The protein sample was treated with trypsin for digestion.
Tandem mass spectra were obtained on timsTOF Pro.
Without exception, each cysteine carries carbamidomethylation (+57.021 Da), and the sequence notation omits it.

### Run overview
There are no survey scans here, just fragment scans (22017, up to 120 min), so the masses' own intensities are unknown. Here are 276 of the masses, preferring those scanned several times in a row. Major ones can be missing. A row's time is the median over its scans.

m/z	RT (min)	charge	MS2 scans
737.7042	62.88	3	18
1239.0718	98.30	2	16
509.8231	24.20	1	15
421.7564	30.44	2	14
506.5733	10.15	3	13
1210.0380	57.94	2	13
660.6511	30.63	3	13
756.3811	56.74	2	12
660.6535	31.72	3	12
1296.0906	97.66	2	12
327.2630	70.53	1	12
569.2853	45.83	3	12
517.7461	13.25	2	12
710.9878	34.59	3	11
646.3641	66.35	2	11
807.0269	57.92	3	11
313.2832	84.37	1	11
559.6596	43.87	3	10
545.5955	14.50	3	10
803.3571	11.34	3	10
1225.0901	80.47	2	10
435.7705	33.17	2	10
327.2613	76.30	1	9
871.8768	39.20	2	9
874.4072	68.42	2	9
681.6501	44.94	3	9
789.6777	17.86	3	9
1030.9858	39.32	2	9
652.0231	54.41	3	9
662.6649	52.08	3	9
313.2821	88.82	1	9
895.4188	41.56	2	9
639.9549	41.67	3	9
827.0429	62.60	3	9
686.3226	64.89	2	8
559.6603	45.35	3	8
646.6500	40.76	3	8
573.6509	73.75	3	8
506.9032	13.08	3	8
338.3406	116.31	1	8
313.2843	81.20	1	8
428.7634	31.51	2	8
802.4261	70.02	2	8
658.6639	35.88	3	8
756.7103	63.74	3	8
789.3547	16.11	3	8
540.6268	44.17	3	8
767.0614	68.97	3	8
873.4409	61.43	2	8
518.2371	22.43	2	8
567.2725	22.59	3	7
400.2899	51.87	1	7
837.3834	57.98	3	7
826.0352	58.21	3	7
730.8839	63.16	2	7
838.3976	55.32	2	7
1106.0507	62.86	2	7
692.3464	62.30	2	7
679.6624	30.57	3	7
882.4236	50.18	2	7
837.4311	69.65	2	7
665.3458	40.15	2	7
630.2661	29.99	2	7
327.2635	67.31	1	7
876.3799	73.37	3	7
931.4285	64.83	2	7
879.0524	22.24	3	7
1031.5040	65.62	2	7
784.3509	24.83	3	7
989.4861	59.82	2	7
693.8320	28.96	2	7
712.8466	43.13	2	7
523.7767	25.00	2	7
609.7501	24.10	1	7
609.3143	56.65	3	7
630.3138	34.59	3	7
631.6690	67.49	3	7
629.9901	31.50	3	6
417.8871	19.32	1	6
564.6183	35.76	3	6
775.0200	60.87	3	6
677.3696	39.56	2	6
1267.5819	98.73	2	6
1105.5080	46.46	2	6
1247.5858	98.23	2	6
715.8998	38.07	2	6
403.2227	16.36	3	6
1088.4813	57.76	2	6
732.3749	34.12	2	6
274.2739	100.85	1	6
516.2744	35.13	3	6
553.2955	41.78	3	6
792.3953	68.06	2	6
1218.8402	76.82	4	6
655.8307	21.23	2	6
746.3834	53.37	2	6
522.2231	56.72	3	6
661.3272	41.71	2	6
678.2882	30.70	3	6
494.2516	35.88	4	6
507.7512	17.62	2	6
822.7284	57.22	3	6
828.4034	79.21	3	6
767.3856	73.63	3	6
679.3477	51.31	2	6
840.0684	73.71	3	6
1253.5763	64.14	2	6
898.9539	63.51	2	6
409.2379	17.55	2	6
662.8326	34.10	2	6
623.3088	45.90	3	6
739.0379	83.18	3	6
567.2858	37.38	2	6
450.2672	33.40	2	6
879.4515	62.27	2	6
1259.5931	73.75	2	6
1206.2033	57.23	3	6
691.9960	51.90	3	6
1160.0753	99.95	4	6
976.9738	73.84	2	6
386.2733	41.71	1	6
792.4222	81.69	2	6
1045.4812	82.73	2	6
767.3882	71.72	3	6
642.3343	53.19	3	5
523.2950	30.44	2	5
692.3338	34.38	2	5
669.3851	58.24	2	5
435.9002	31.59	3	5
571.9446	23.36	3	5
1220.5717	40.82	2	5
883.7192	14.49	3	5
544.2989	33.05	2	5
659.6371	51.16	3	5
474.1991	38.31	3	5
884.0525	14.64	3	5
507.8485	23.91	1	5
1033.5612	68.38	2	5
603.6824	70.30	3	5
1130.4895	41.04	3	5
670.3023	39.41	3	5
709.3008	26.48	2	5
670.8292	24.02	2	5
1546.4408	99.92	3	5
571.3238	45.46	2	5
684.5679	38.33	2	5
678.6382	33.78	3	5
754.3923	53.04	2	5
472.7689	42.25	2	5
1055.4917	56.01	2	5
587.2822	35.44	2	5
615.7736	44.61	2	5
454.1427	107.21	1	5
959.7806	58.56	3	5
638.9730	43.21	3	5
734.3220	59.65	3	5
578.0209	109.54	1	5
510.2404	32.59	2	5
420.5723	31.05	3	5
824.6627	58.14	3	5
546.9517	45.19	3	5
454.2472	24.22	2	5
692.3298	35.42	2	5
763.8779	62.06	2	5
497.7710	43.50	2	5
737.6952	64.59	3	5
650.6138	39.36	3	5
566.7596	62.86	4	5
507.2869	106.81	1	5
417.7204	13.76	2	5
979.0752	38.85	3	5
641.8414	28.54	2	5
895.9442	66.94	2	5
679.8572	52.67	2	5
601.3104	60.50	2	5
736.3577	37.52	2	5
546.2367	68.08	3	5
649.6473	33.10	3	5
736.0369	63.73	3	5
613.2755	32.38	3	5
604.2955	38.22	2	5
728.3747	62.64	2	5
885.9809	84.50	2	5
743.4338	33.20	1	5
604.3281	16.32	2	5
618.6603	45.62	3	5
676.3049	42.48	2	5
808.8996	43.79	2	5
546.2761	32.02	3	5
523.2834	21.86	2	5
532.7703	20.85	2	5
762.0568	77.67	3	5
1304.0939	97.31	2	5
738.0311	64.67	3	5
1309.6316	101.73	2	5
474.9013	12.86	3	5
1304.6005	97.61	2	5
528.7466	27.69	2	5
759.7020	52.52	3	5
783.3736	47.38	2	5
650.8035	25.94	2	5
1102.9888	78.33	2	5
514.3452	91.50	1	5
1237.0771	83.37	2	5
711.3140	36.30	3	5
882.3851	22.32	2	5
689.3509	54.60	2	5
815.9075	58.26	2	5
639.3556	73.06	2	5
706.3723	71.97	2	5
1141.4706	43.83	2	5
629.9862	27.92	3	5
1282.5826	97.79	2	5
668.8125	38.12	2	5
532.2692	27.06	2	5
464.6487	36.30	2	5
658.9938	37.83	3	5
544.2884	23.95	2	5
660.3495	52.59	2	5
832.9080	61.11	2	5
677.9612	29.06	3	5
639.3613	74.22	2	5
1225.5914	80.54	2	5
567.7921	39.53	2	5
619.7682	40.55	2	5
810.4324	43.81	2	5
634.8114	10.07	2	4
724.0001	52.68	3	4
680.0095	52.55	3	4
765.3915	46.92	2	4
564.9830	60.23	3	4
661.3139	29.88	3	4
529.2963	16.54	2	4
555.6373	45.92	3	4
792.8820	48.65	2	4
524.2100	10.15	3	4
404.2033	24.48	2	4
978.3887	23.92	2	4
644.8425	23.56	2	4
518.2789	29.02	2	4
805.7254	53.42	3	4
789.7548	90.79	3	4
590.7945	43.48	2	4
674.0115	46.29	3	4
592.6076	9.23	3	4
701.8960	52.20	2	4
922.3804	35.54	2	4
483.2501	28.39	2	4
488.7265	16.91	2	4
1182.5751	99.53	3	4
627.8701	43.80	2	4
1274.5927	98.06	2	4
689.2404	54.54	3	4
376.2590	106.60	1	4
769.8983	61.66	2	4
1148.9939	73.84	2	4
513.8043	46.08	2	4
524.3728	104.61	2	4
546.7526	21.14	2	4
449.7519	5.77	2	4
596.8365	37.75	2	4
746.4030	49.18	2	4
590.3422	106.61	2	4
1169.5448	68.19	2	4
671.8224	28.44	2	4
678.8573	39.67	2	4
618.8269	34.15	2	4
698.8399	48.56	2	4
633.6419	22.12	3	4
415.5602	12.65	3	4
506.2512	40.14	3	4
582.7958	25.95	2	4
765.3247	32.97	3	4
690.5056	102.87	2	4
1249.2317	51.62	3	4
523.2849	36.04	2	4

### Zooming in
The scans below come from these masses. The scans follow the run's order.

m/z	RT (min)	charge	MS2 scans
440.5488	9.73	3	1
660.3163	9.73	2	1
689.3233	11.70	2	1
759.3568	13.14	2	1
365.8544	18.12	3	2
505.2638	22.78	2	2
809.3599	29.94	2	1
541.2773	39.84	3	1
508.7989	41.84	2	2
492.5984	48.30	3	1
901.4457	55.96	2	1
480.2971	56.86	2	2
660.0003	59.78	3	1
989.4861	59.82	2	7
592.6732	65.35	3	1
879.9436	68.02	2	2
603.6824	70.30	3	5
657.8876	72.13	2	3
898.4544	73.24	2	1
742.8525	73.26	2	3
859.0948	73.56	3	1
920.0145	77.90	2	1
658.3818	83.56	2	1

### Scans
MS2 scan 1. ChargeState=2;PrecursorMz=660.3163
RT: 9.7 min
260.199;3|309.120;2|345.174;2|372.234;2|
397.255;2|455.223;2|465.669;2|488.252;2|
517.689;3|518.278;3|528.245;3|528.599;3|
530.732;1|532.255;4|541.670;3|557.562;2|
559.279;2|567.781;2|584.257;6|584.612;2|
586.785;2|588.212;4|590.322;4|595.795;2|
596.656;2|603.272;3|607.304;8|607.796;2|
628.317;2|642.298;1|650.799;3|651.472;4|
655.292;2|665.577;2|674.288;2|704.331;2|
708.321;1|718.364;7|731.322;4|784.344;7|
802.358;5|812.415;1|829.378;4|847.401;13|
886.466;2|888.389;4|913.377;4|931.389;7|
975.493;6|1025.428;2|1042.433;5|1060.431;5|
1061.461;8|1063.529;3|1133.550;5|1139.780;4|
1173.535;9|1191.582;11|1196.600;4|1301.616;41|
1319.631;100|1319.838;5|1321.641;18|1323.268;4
Sequences that fit:
  EGASKEEAEELK (firm, 99%)
Annotated peaks: y2 at 260.20 | internal SKE at 345.17 | b5-H2O at 455.22 | y8++ at 488.25 | y4 at 518.28 | b10++ at 530.73 | b6-H2O at 584.26 | y11-H2O++ at 586.79 | y11++ at 595.80 | y6 at 718.36 | b7 at 731.32 | b8-H2O at 784.34 | b8 at 802.36 | y7-H2O at 829.38 | y7 at 847.40 | b9-H2O at 913.38 | b9 at 931.39 | y8 at 975.49 | b10-H2O at 1042.43 | b10 at 1060.43 | y10 at 1133.55 | b11 at 1173.54 | precursor at 1319.63

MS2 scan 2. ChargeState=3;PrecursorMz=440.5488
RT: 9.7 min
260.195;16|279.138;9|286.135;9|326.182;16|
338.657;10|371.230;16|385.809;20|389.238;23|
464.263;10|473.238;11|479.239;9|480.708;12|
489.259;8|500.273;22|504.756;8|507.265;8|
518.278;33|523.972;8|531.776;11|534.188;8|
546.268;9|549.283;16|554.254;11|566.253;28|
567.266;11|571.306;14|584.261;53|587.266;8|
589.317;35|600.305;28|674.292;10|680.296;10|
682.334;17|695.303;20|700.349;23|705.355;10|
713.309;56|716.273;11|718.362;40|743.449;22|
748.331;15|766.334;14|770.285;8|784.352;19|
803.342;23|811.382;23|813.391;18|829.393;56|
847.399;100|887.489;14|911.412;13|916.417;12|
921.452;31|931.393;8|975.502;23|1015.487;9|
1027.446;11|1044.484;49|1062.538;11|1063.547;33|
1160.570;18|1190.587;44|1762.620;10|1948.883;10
The same neutral mass as scan 1, at another charge and at about the same time. Recurring here: that scan's b9, y2, y4, y6, y7 and y8.
Sequences that fit:
  EGASKEEAEELK (firm, 99%)
Annotated peaks: y2 at 260.20 | y3-H2O at 371.23 | y3 at 389.24 | b5 at 473.24 | y8-H2O++ at 479.24 | y4-H2O at 500.27 | y4 at 518.28 | y9++ at 531.78 | y5-H2O at 571.31 | b6-H2O at 584.26 | b11++ at 587.27 | y5 at 589.32 | y6-H2O at 700.35 | b7-H2O at 713.31 | y6 at 718.36 | b8-H2O at 784.35 | y7-H2O at 829.39 | y7 at 847.40 | b9 at 931.39 | y8 at 975.50 | y9 at 1062.54 | y11 at 1190.59

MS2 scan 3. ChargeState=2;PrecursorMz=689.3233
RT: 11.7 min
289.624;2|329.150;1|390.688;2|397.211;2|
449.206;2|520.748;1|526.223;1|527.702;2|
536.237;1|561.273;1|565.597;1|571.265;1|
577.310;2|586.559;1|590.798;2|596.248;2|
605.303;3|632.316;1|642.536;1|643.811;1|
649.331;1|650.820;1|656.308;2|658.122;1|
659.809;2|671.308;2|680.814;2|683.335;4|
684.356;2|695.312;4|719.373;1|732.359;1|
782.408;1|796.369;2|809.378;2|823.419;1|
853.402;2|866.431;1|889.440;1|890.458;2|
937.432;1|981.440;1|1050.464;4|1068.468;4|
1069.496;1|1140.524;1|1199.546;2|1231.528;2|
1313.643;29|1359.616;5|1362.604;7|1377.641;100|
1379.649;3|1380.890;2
Sequences that fit:
  RYEM(+15.99)VTGQSYK (firm, 99%)
Annotated peaks: y3 at 397.21 | b3 at 449.21 | y9-H2O++ at 520.75 | b9-NH3++ at 526.22 | b4 at 596.25 | precursor-NH3++ at 680.81 | y6 at 683.34 | b5 at 695.31 | y7 at 782.41 | b6 at 796.37 | b7 at 853.40 | b8 at 981.44 | b9-H2O at 1050.46 | b9 at 1068.47 | b10 at 1231.53 | precursor at 1377.64

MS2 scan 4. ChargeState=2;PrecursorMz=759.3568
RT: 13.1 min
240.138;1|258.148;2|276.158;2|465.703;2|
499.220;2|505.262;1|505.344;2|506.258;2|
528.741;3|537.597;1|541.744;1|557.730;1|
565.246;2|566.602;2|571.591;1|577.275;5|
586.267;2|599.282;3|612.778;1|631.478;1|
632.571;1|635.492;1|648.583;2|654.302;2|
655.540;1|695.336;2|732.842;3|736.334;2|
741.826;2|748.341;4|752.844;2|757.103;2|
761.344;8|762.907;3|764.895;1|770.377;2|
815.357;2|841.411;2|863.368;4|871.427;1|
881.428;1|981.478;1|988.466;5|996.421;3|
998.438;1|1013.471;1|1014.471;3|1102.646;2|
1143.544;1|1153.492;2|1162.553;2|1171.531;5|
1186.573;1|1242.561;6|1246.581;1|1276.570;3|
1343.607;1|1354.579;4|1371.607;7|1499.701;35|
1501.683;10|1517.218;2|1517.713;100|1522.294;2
Sequences that fit:
  QLDAARDAGDSAAEK (firm, 99%)
Annotated peaks: y2-H2O at 258.15 | y2 at 276.16 | y5 at 505.26 | b11-H2O++ at 541.74 | b12++ at 586.27 | b13-H2O++ at 612.78 | y14++ at 695.34 | y8 at 748.34 | b7 at 770.38 | b8 at 841.41 | y9 at 863.37 | b10-NH3 at 996.42 | b10 at 1013.47 | y12-H2O at 1143.54 | b12 at 1171.53 | b13 at 1242.56 | y13 at 1276.57 | a14 at 1343.61 | b14-NH3 at 1354.58 | b14 at 1371.61 | precursor at 1517.71

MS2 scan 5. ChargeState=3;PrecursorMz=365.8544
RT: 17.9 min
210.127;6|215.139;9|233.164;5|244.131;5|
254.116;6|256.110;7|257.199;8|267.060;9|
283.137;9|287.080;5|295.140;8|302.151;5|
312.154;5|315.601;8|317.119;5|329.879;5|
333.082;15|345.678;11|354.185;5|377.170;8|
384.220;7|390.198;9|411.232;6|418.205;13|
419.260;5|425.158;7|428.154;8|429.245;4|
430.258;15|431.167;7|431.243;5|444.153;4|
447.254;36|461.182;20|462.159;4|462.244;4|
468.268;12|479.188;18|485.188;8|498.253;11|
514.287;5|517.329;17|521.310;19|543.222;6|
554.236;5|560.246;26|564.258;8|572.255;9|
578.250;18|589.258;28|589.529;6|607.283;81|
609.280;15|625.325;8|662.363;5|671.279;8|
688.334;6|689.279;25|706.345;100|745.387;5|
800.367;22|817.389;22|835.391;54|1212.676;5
Sequences that fit:
  FLEVCGDKK (firm, 99%)
Annotated peaks: a2 at 233.16 | y5-H2O++ at 295.14 | internal CGD at 333.08 | b3 at 390.20 | y7++ at 418.21 | y4-H2O at 429.25 | y4 at 447.25 | y5 at 607.28 | y6-H2O at 688.33 | y6 at 706.35 | y7-H2O at 817.39 | y7 at 835.39

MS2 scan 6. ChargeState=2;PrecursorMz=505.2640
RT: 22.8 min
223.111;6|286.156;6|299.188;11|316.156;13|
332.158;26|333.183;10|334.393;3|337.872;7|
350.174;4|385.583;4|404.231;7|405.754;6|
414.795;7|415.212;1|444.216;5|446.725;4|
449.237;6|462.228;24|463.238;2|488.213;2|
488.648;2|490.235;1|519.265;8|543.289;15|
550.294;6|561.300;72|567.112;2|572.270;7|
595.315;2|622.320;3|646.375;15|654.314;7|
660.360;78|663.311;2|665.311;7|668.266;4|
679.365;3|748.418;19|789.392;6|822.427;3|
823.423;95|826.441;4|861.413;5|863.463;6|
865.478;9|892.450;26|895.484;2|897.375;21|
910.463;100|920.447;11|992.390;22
Sequences that fit:
  VSYVVESAR (firm, 99%)
Annotated peaks: y3-NH3 at 316.16 | b3-H2O at 332.16 | y3 at 333.18 | b3 at 350.17 | y4-H2O at 444.22 | y8-H2O++ at 446.73 | b4 at 449.24 | y4 at 462.23 | y5-H2O at 543.29 | y5 at 561.30 | y6 at 660.36 | y7 at 823.42 | y8-H2O at 892.45 | y8 at 910.46

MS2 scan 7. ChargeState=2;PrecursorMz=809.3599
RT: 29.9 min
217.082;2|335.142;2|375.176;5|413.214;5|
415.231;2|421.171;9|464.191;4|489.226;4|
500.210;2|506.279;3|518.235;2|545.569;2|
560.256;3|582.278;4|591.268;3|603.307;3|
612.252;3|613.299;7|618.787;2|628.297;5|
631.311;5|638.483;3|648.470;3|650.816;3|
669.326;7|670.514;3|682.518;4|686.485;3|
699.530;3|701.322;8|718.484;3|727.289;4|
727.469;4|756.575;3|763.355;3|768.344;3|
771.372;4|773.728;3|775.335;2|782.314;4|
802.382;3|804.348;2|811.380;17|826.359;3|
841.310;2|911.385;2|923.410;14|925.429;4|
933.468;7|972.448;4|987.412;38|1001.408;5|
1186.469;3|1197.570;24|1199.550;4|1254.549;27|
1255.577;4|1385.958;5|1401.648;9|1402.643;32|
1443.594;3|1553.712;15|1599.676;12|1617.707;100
Sequences that fit:
  SEFGPLPDQSM(+15.99)HEK (good, 90%)
Annotated peaks: b2 at 217.08 | y3 at 413.21 | internal FGPL at 415.23 | b4 at 421.17 | b5-H2O at 500.21 | y4 at 560.26 | b6-H2O at 613.30 | y11-H2O++ at 618.79 | b6 at 631.31 | y12-CH4SO++ at 669.33 | y12++ at 701.32 | y6 at 775.34 | y8 at 987.41 | y10 at 1197.57 | y12 at 1401.65

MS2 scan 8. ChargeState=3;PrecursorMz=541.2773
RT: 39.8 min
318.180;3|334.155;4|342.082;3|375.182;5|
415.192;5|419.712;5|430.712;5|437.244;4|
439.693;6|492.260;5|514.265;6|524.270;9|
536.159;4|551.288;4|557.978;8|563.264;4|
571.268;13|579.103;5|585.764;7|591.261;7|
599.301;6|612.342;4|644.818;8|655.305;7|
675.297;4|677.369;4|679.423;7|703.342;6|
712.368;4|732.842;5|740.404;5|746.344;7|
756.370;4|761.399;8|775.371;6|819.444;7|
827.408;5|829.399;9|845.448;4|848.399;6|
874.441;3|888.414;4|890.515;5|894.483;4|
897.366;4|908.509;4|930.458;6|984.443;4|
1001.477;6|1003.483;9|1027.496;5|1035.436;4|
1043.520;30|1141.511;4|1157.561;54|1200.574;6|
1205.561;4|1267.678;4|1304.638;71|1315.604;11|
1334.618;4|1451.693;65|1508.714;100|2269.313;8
Sequences that fit:
  IGFFNPTARGQEER (good, 90%)
Annotated peaks: b3 at 318.18 | y3-H2O at 415.19 | y13-NH3++ at 746.34 | y6-H2O at 756.37 | y7-H2O at 827.41 | y9 at 1043.52 | y10 at 1157.56 | y11 at 1304.64 | y12 at 1451.69 | y13 at 1508.71

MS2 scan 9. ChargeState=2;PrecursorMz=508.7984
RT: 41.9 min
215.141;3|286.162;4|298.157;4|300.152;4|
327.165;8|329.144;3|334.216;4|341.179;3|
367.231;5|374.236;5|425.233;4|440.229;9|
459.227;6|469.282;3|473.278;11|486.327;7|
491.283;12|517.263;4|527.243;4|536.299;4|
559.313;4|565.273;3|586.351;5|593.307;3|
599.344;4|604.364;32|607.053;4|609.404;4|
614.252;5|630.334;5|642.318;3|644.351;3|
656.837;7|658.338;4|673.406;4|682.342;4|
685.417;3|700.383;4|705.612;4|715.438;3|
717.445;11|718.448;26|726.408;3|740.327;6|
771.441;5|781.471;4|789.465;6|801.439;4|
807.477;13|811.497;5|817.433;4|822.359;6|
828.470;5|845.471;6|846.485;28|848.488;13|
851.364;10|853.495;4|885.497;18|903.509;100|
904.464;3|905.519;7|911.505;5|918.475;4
Sequences that fit:
  IGELISASVK (firm, 99%)
Annotated peaks: b3 at 300.15 | y5 at 491.28 | y6-H2O at 586.35 | y6 at 604.36 | y7 at 717.45 | y8-H2O at 828.47 | y8 at 846.49 | y9-H2O at 885.50 | y9 at 903.51

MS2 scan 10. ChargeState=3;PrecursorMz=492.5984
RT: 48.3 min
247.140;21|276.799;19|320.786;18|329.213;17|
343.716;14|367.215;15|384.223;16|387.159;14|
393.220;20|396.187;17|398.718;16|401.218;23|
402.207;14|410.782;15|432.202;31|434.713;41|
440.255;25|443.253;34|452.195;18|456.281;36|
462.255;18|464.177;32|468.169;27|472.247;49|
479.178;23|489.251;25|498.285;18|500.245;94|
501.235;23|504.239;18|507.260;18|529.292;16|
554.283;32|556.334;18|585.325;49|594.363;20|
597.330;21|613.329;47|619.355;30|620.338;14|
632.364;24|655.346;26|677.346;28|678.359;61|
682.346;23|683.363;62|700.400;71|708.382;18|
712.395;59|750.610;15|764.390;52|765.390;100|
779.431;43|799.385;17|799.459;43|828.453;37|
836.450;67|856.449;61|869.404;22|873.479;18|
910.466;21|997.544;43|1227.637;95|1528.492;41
Sequences that fit:
  DDRLIVSGINM(+15.99)VK (good, 95%)
Annotated peaks: b3 at 387.16 | y3 at 393.22 | a4 at 472.25 | y4-H2O at 489.25 | b4 at 500.25 | y4 at 507.26 | b5 at 613.33 | y5 at 620.34 | y7-CH4SO at 700.40 | b6 at 712.40 | y7 at 764.39 | y8-CH4SO at 799.46 | a8 at 828.45 | b8 at 856.45

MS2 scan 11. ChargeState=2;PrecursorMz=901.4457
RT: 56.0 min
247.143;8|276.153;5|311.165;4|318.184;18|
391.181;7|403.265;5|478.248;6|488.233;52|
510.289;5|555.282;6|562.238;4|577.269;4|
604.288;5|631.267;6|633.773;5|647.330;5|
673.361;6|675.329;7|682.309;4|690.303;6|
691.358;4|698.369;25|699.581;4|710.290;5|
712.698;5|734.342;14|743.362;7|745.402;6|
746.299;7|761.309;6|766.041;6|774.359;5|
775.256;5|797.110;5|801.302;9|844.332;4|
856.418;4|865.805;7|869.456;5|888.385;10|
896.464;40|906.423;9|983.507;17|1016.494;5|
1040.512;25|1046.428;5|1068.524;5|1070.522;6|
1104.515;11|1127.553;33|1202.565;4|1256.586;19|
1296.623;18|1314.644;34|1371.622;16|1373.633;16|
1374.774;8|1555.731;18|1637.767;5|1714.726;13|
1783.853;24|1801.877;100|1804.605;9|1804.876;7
Sequences that fit:
  FVAIDESGSPTPIPDEK (firm, 99%)
Annotated peaks: b2 at 247.14 | y2 at 276.15 | b3 at 318.18 | y3 at 391.18 | y4 at 488.23 | y11-H2O++ at 555.28 | b6 at 675.33 | y6 at 698.37 | y14-NH3++ at 734.34 | y8 at 896.46 | b9 at 906.42 | y9 at 983.51 | y10 at 1040.51 | b11 at 1104.52 | y11 at 1127.55 | y12 at 1256.59 | b13-H2O at 1296.62 | b13 at 1314.64 | y13 at 1371.62 | y15 at 1555.73 | b16-H2O at 1637.77 | precursor at 1801.88

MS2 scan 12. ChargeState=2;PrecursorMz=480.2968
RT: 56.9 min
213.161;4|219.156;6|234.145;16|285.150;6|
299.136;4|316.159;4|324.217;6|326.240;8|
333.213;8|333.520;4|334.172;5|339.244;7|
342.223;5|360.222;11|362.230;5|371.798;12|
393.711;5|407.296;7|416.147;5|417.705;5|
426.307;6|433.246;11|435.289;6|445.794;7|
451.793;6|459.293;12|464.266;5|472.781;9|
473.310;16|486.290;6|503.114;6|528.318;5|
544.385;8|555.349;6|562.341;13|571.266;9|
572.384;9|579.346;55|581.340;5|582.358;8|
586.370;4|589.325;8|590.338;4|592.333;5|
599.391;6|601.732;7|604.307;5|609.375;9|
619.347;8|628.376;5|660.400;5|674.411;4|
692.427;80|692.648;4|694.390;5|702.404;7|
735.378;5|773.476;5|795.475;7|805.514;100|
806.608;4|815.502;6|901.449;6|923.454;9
Sequences that fit:
  LVKQSAVSK (tentative, 45%)
Annotated peaks: b2 at 213.16 | y2 at 234.15 | y3 at 333.21 | b6-H2O at 609.38 | y6 at 619.35 | b8-H2O at 795.48

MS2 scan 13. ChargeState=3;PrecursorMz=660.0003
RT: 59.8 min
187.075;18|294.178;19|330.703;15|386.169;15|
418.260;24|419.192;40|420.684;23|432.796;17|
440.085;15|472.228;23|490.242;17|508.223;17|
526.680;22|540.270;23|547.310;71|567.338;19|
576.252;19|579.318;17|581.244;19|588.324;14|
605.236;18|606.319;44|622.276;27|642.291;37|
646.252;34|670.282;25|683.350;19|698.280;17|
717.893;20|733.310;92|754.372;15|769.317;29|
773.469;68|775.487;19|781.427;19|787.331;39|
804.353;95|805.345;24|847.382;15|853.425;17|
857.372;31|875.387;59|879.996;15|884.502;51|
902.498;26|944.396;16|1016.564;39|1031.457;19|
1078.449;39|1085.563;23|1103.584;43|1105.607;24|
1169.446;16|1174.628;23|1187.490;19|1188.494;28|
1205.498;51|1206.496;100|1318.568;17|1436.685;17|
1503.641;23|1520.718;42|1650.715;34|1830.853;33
Sequences that fit:
  APSYADQAASNELLETGIK (firm, 99%)
Annotated peaks: y6++ at 330.70 | internal ADQA at 386.17 | y4 at 418.26 | b4 at 419.19 | b5-H2O at 472.23 | y5 at 547.31 | b7 at 733.31 | y7 at 773.47 | b8-NH3 at 787.33 | b8 at 804.35 | y16-NH3++ at 853.43 | b9-H2O at 857.37 | b9 at 875.39 | y8-H2O at 884.50 | b10-H2O at 944.40 | y9 at 1016.56 | y10-H2O at 1085.56 | y10 at 1103.58 | y11 at 1174.63 | b12-H2O at 1187.49 | b12-NH3 at 1188.49 | b12 at 1205.50 | b13 at 1318.57

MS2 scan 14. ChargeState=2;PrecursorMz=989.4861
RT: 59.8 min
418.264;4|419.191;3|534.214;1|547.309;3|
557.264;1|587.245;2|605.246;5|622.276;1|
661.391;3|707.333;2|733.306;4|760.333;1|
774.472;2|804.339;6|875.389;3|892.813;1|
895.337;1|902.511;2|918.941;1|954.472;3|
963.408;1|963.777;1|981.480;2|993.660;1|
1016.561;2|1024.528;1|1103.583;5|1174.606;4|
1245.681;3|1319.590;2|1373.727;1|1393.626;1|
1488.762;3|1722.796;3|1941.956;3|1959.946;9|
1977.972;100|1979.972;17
The same neutral mass as scan 13, in a different charge state and at about the same time. Shared peaks include scan 13's b4, b7, b8, b9, y4, y5, y9 and y10.
Sequences that fit:
  APSYADQAASNELLETGIK (firm, 99%)
Annotated peaks: y4 at 418.26 | b4 at 419.19 | internal PSYAD at 534.21 | y5 at 547.31 | b6-H2O at 587.25 | b6 at 605.25 | b7 at 733.31 | b8 at 804.34 | b9 at 875.39 | y8 at 902.51 | y9 at 1016.56 | y10 at 1103.58 | y12 at 1245.68 | y13 at 1373.73 | y14 at 1488.76 | precursor at 1977.97

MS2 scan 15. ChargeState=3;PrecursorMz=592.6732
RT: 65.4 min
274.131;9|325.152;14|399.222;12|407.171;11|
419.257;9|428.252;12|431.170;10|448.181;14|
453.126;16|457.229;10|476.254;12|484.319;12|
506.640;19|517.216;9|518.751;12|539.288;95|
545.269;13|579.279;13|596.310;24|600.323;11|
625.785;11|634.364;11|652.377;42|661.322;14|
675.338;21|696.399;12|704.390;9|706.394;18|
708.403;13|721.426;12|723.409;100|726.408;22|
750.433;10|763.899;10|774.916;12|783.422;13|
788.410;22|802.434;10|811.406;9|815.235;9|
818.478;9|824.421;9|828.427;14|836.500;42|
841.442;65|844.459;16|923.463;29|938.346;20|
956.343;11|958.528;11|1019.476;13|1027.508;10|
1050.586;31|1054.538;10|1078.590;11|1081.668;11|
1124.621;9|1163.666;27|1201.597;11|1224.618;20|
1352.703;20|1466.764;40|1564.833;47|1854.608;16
Sequences that fit:
  LSNAQVIDVLAIPHTGK (good, 90%)
Annotated peaks: internal DVLA at 399.22 | y5 at 539.29 | y6-H2O at 634.36 | y6 at 652.38 | y7-NH3 at 706.39 | b7-H2O at 708.40 | y7 at 723.41 | b7 at 726.41 | y8-H2O at 818.48 | b8-NH3 at 824.42 | y8 at 836.50 | b8 at 841.44 | b9-NH3 at 923.46 | y10 at 1050.59 | b11 at 1124.62 | y11 at 1163.67

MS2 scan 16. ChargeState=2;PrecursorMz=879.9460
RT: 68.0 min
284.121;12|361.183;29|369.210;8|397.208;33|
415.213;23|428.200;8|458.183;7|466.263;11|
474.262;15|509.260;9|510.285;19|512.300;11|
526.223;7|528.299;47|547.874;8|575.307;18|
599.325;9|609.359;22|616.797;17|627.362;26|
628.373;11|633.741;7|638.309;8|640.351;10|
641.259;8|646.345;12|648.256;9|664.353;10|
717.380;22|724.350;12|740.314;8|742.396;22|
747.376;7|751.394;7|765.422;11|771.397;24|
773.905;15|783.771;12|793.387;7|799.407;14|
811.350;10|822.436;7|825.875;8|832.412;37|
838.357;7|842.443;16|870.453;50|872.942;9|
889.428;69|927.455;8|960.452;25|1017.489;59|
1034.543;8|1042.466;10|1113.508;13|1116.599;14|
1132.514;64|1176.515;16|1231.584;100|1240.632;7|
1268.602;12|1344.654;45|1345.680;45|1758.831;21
Sequences that fit:
  DVSIIVDGAGDAATIEGR (firm, 99%)
Annotated peaks: b3-H2O at 284.12 | y3 at 361.18 | b4-H2O at 397.21 | b4 at 415.21 | y4 at 474.26 | y11++ at 509.26 | b5-H2O at 510.29 | b5 at 528.30 | y5 at 575.31 | b6-H2O at 609.36 | b6 at 627.36 | y6 at 646.35 | y7 at 717.38 | b7 at 742.40 | b8 at 799.41 | y17++ at 822.44 | y8 at 832.41 | b9 at 870.45 | y9 at 889.43 | b10 at 927.46 | y10 at 960.45 | y11 at 1017.49 | y12 at 1132.51 | y13 at 1231.58 | y14 at 1344.65

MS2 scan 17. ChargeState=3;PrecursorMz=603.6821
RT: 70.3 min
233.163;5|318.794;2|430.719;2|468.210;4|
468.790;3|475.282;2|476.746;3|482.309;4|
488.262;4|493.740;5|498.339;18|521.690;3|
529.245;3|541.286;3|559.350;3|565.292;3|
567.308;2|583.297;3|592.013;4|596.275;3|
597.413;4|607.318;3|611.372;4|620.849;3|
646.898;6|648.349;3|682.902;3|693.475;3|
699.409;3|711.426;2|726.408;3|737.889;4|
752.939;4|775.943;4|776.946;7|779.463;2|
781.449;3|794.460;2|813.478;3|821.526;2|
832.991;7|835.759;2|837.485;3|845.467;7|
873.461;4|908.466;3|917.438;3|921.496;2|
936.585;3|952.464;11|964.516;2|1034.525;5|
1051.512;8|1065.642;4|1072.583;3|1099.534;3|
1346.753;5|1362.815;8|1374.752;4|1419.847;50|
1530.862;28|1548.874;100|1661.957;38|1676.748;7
Sequences that fit:
  FLEGAARQPELVPLLR (firm, 99%)
Annotated peaks: a2 at 233.16 | y8++ at 468.79 | b9-H2O++ at 476.75 | y4 at 498.34 | y5 at 597.41 | y6-NH3 at 693.48 | y7-H2O at 821.53 | b8 at 873.46 | y8 at 936.59 | b10 at 1099.53 | y12 at 1362.82 | y13 at 1419.85 | y14-H2O at 1530.86 | y14 at 1548.87 | y15 at 1661.96

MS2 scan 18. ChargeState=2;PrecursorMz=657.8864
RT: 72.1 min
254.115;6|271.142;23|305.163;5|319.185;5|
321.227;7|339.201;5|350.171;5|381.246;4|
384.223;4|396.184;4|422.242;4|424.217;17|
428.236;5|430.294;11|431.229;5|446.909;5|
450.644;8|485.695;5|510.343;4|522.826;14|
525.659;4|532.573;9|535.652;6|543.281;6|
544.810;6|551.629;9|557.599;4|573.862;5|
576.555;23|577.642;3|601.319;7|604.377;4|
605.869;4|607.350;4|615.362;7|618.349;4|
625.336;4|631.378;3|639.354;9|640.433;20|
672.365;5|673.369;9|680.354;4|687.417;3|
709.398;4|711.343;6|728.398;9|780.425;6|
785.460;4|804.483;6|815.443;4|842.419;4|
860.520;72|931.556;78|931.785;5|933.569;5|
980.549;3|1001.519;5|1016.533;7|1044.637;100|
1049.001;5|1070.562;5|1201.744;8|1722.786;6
Sequences that fit:
  NGVIAGYPLIGLK (good, 90%)
Annotated peaks: b3-NH3 at 254.12 | b3 at 271.14 | internal PLIG at 381.25 | b4 at 384.22 | y8-NH3++ at 422.24 | y4 at 430.29 | internal GYPL at 431.23 | y10++ at 522.83 | y6 at 640.43 | y8 at 860.52 | y9 at 931.56 | b10-H2O at 980.55 | y10 at 1044.64

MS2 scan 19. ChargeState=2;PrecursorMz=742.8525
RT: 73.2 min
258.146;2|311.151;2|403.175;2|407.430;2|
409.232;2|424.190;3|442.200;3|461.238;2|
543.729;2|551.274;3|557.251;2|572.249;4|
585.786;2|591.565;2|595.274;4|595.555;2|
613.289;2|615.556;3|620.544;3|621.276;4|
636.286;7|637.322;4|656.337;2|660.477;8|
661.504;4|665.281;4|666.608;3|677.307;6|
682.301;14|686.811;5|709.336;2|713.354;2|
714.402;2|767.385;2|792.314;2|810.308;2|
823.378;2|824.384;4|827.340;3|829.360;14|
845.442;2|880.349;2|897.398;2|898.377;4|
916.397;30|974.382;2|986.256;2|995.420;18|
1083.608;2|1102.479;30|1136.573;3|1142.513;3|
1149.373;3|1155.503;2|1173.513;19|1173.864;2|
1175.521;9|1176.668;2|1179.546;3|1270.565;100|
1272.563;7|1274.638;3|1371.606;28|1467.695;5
Sequences that fit:
  LTPAWSFSFGDEK (firm, 99%)
Annotated peaks: y2-H2O at 258.15 | y5 at 595.27 | b6 at 656.34 | y6-NH3 at 665.28 | y12-H2O++ at 677.31 | y6 at 682.30 | y7 at 829.36 | y8-H2O at 898.38 | y8 at 916.40 | y9 at 1102.48 | y10-H2O at 1155.50 | y10 at 1173.51 | y11 at 1270.57 | y12 at 1371.61

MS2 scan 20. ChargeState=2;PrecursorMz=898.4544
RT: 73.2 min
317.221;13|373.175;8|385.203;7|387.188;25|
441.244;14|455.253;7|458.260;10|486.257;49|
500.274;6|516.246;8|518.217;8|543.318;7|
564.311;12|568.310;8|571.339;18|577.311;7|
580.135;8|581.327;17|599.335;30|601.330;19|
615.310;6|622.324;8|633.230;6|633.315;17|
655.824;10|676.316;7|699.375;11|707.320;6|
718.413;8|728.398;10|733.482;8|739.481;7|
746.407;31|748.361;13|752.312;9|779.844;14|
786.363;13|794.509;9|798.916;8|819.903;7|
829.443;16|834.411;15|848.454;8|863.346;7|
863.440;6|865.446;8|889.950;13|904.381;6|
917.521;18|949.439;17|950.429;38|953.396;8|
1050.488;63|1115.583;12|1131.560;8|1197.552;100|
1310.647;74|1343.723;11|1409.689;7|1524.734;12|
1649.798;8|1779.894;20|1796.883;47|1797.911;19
Sequences that fit:
  TGIDVLFTDSTEAEAVK (firm, 99%)
Annotated peaks: y3 at 317.22 | internal GIDV at 385.20 | b4 at 387.19 | a5 at 458.26 | b5 at 486.26 | y5-NH3 at 500.27 | a6 at 571.34 | b6-H2O at 581.33 | b6 at 599.34 | y12++ at 655.82 | a7 at 718.41 | b7-H2O at 728.40 | b7 at 746.41 | b8-H2O at 829.44 | y8 at 834.41 | precursor-NH3++ at 889.95 | y9 at 949.44 | y10 at 1050.49 | y11 at 1197.55 | y12 at 1310.65 | y13 at 1409.69 | y14 at 1524.73 | b16 at 1649.80

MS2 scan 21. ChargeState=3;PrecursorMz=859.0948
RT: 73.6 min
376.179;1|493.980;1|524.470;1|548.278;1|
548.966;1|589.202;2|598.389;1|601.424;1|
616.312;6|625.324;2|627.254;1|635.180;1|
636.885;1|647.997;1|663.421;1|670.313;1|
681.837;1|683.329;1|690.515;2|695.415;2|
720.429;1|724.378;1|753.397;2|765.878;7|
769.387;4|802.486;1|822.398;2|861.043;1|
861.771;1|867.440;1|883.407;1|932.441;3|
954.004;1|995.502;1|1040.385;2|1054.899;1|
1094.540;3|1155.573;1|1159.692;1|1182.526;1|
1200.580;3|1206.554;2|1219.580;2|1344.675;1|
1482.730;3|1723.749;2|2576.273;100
Sequences that fit:
  (-17.03)-QRGQETQALVHEGIIYVTGSYSR (good, 90%)
Annotated peaks: b11++ at 616.31 | y6 at 670.31 | b14++ at 765.88 | y7 at 769.39 | y8 at 932.44 | b9 at 995.50 | b10 at 1094.54 | y12 at 1344.68

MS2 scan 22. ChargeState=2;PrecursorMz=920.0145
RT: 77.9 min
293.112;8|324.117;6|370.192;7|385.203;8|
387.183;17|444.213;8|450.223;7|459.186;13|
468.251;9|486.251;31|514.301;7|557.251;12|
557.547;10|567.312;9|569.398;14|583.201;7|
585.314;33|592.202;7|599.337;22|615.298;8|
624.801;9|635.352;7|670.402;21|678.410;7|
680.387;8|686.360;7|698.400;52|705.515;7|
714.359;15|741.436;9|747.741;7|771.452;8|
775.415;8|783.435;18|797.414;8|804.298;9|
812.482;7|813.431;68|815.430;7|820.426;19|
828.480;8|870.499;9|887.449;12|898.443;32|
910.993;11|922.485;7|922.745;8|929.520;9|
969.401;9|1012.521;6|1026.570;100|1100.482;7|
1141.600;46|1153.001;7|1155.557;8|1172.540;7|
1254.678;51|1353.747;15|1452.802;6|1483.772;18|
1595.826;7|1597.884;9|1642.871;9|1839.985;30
Sequences that fit:
  VVATDVLDPTGSDVLIPK (firm, 99%)
Annotated peaks: internal VATD at 387.18 | b5 at 486.25 | internal PTGSDV at 557.25 | b6-H2O at 567.31 | y5 at 569.40 | b6 at 585.31 | a7 at 670.40 | b7-H2O at 680.39 | b7 at 698.40 | y7 at 771.45 | b8 at 813.43 | y8 at 828.48 | precursor-H2O++ at 910.99 | y9 at 929.52 | y10 at 1026.57 | y11 at 1141.60 | y12 at 1254.68 | y13 at 1353.75 | b16 at 1595.83

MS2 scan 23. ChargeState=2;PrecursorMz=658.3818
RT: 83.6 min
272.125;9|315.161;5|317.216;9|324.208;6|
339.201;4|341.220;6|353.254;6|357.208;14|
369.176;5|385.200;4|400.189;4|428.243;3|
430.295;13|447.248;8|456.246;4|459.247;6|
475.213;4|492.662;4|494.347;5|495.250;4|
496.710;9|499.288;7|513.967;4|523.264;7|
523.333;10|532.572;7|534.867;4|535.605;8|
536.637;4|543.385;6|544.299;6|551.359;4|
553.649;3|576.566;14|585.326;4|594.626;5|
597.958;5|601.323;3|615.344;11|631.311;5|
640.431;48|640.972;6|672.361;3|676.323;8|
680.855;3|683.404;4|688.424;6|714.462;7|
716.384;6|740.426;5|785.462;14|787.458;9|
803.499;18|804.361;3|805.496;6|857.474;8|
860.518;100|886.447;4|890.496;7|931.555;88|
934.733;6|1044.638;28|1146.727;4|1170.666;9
Compared with scan 18, the neutral mass is about 0.99 Da heavier. Shared peaks include scan 18's y4, y6, y8, y9 and y10. Shifted by that mass: scan 18's b3 to 272.13.
Sequences that fit:
  N(+0.98)GVIAGYPLIGLK (firm, 98%)
Annotated peaks: b3 at 272.13 | y3 at 317.22 | a4 at 357.21 | b4 at 385.20 | y4 at 430.30 | b5 at 456.25 | b6-H2O at 495.25 | y5 at 543.39 | y6 at 640.43 | b7 at 676.32 | y7 at 803.50 | y8 at 860.52 | b9 at 886.45 | y9 at 931.56 | y10 at 1044.64

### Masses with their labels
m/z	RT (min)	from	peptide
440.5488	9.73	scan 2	EGASKEEAEELK
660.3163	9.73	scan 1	EGASKEEAEELK
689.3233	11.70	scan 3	RYEM(+15.99)VTGQSYK
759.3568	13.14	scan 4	QLDAARDAGDSAAEK
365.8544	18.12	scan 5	FLEVCGDKK
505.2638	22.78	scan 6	VSYVVESAR
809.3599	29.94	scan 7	SEFGPLPDQSM(+15.99)HEK
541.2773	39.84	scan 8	IGFFNPTARGQEER
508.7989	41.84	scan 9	IGELISASVK
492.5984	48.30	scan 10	DDRLIVSGINM(+15.99)VK
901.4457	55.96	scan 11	FVAIDESGSPTPIPDEK
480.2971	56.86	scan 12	LVKQSAVSK (only a guess)
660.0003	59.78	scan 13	APSYADQAASNELLETGIK
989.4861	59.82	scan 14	APSYADQAASNELLETGIK
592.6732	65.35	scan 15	LSNAQVIDVLAIPHTGK
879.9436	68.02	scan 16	DVSIIVDGAGDAATIEGR
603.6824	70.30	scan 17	FLEGAARQPELVPLLR
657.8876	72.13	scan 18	NGVIAGYPLIGLK
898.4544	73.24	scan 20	TGIDVLFTDSTEAEAVK
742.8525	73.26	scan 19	LTPAWSFSFGDEK
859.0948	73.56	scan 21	(-17.03)-QRGQETQALVHEGIIYVTGSYSR
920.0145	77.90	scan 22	VVATDVLDPTGSDVLIPK
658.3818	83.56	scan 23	N(+0.98)GVIAGYPLIGLK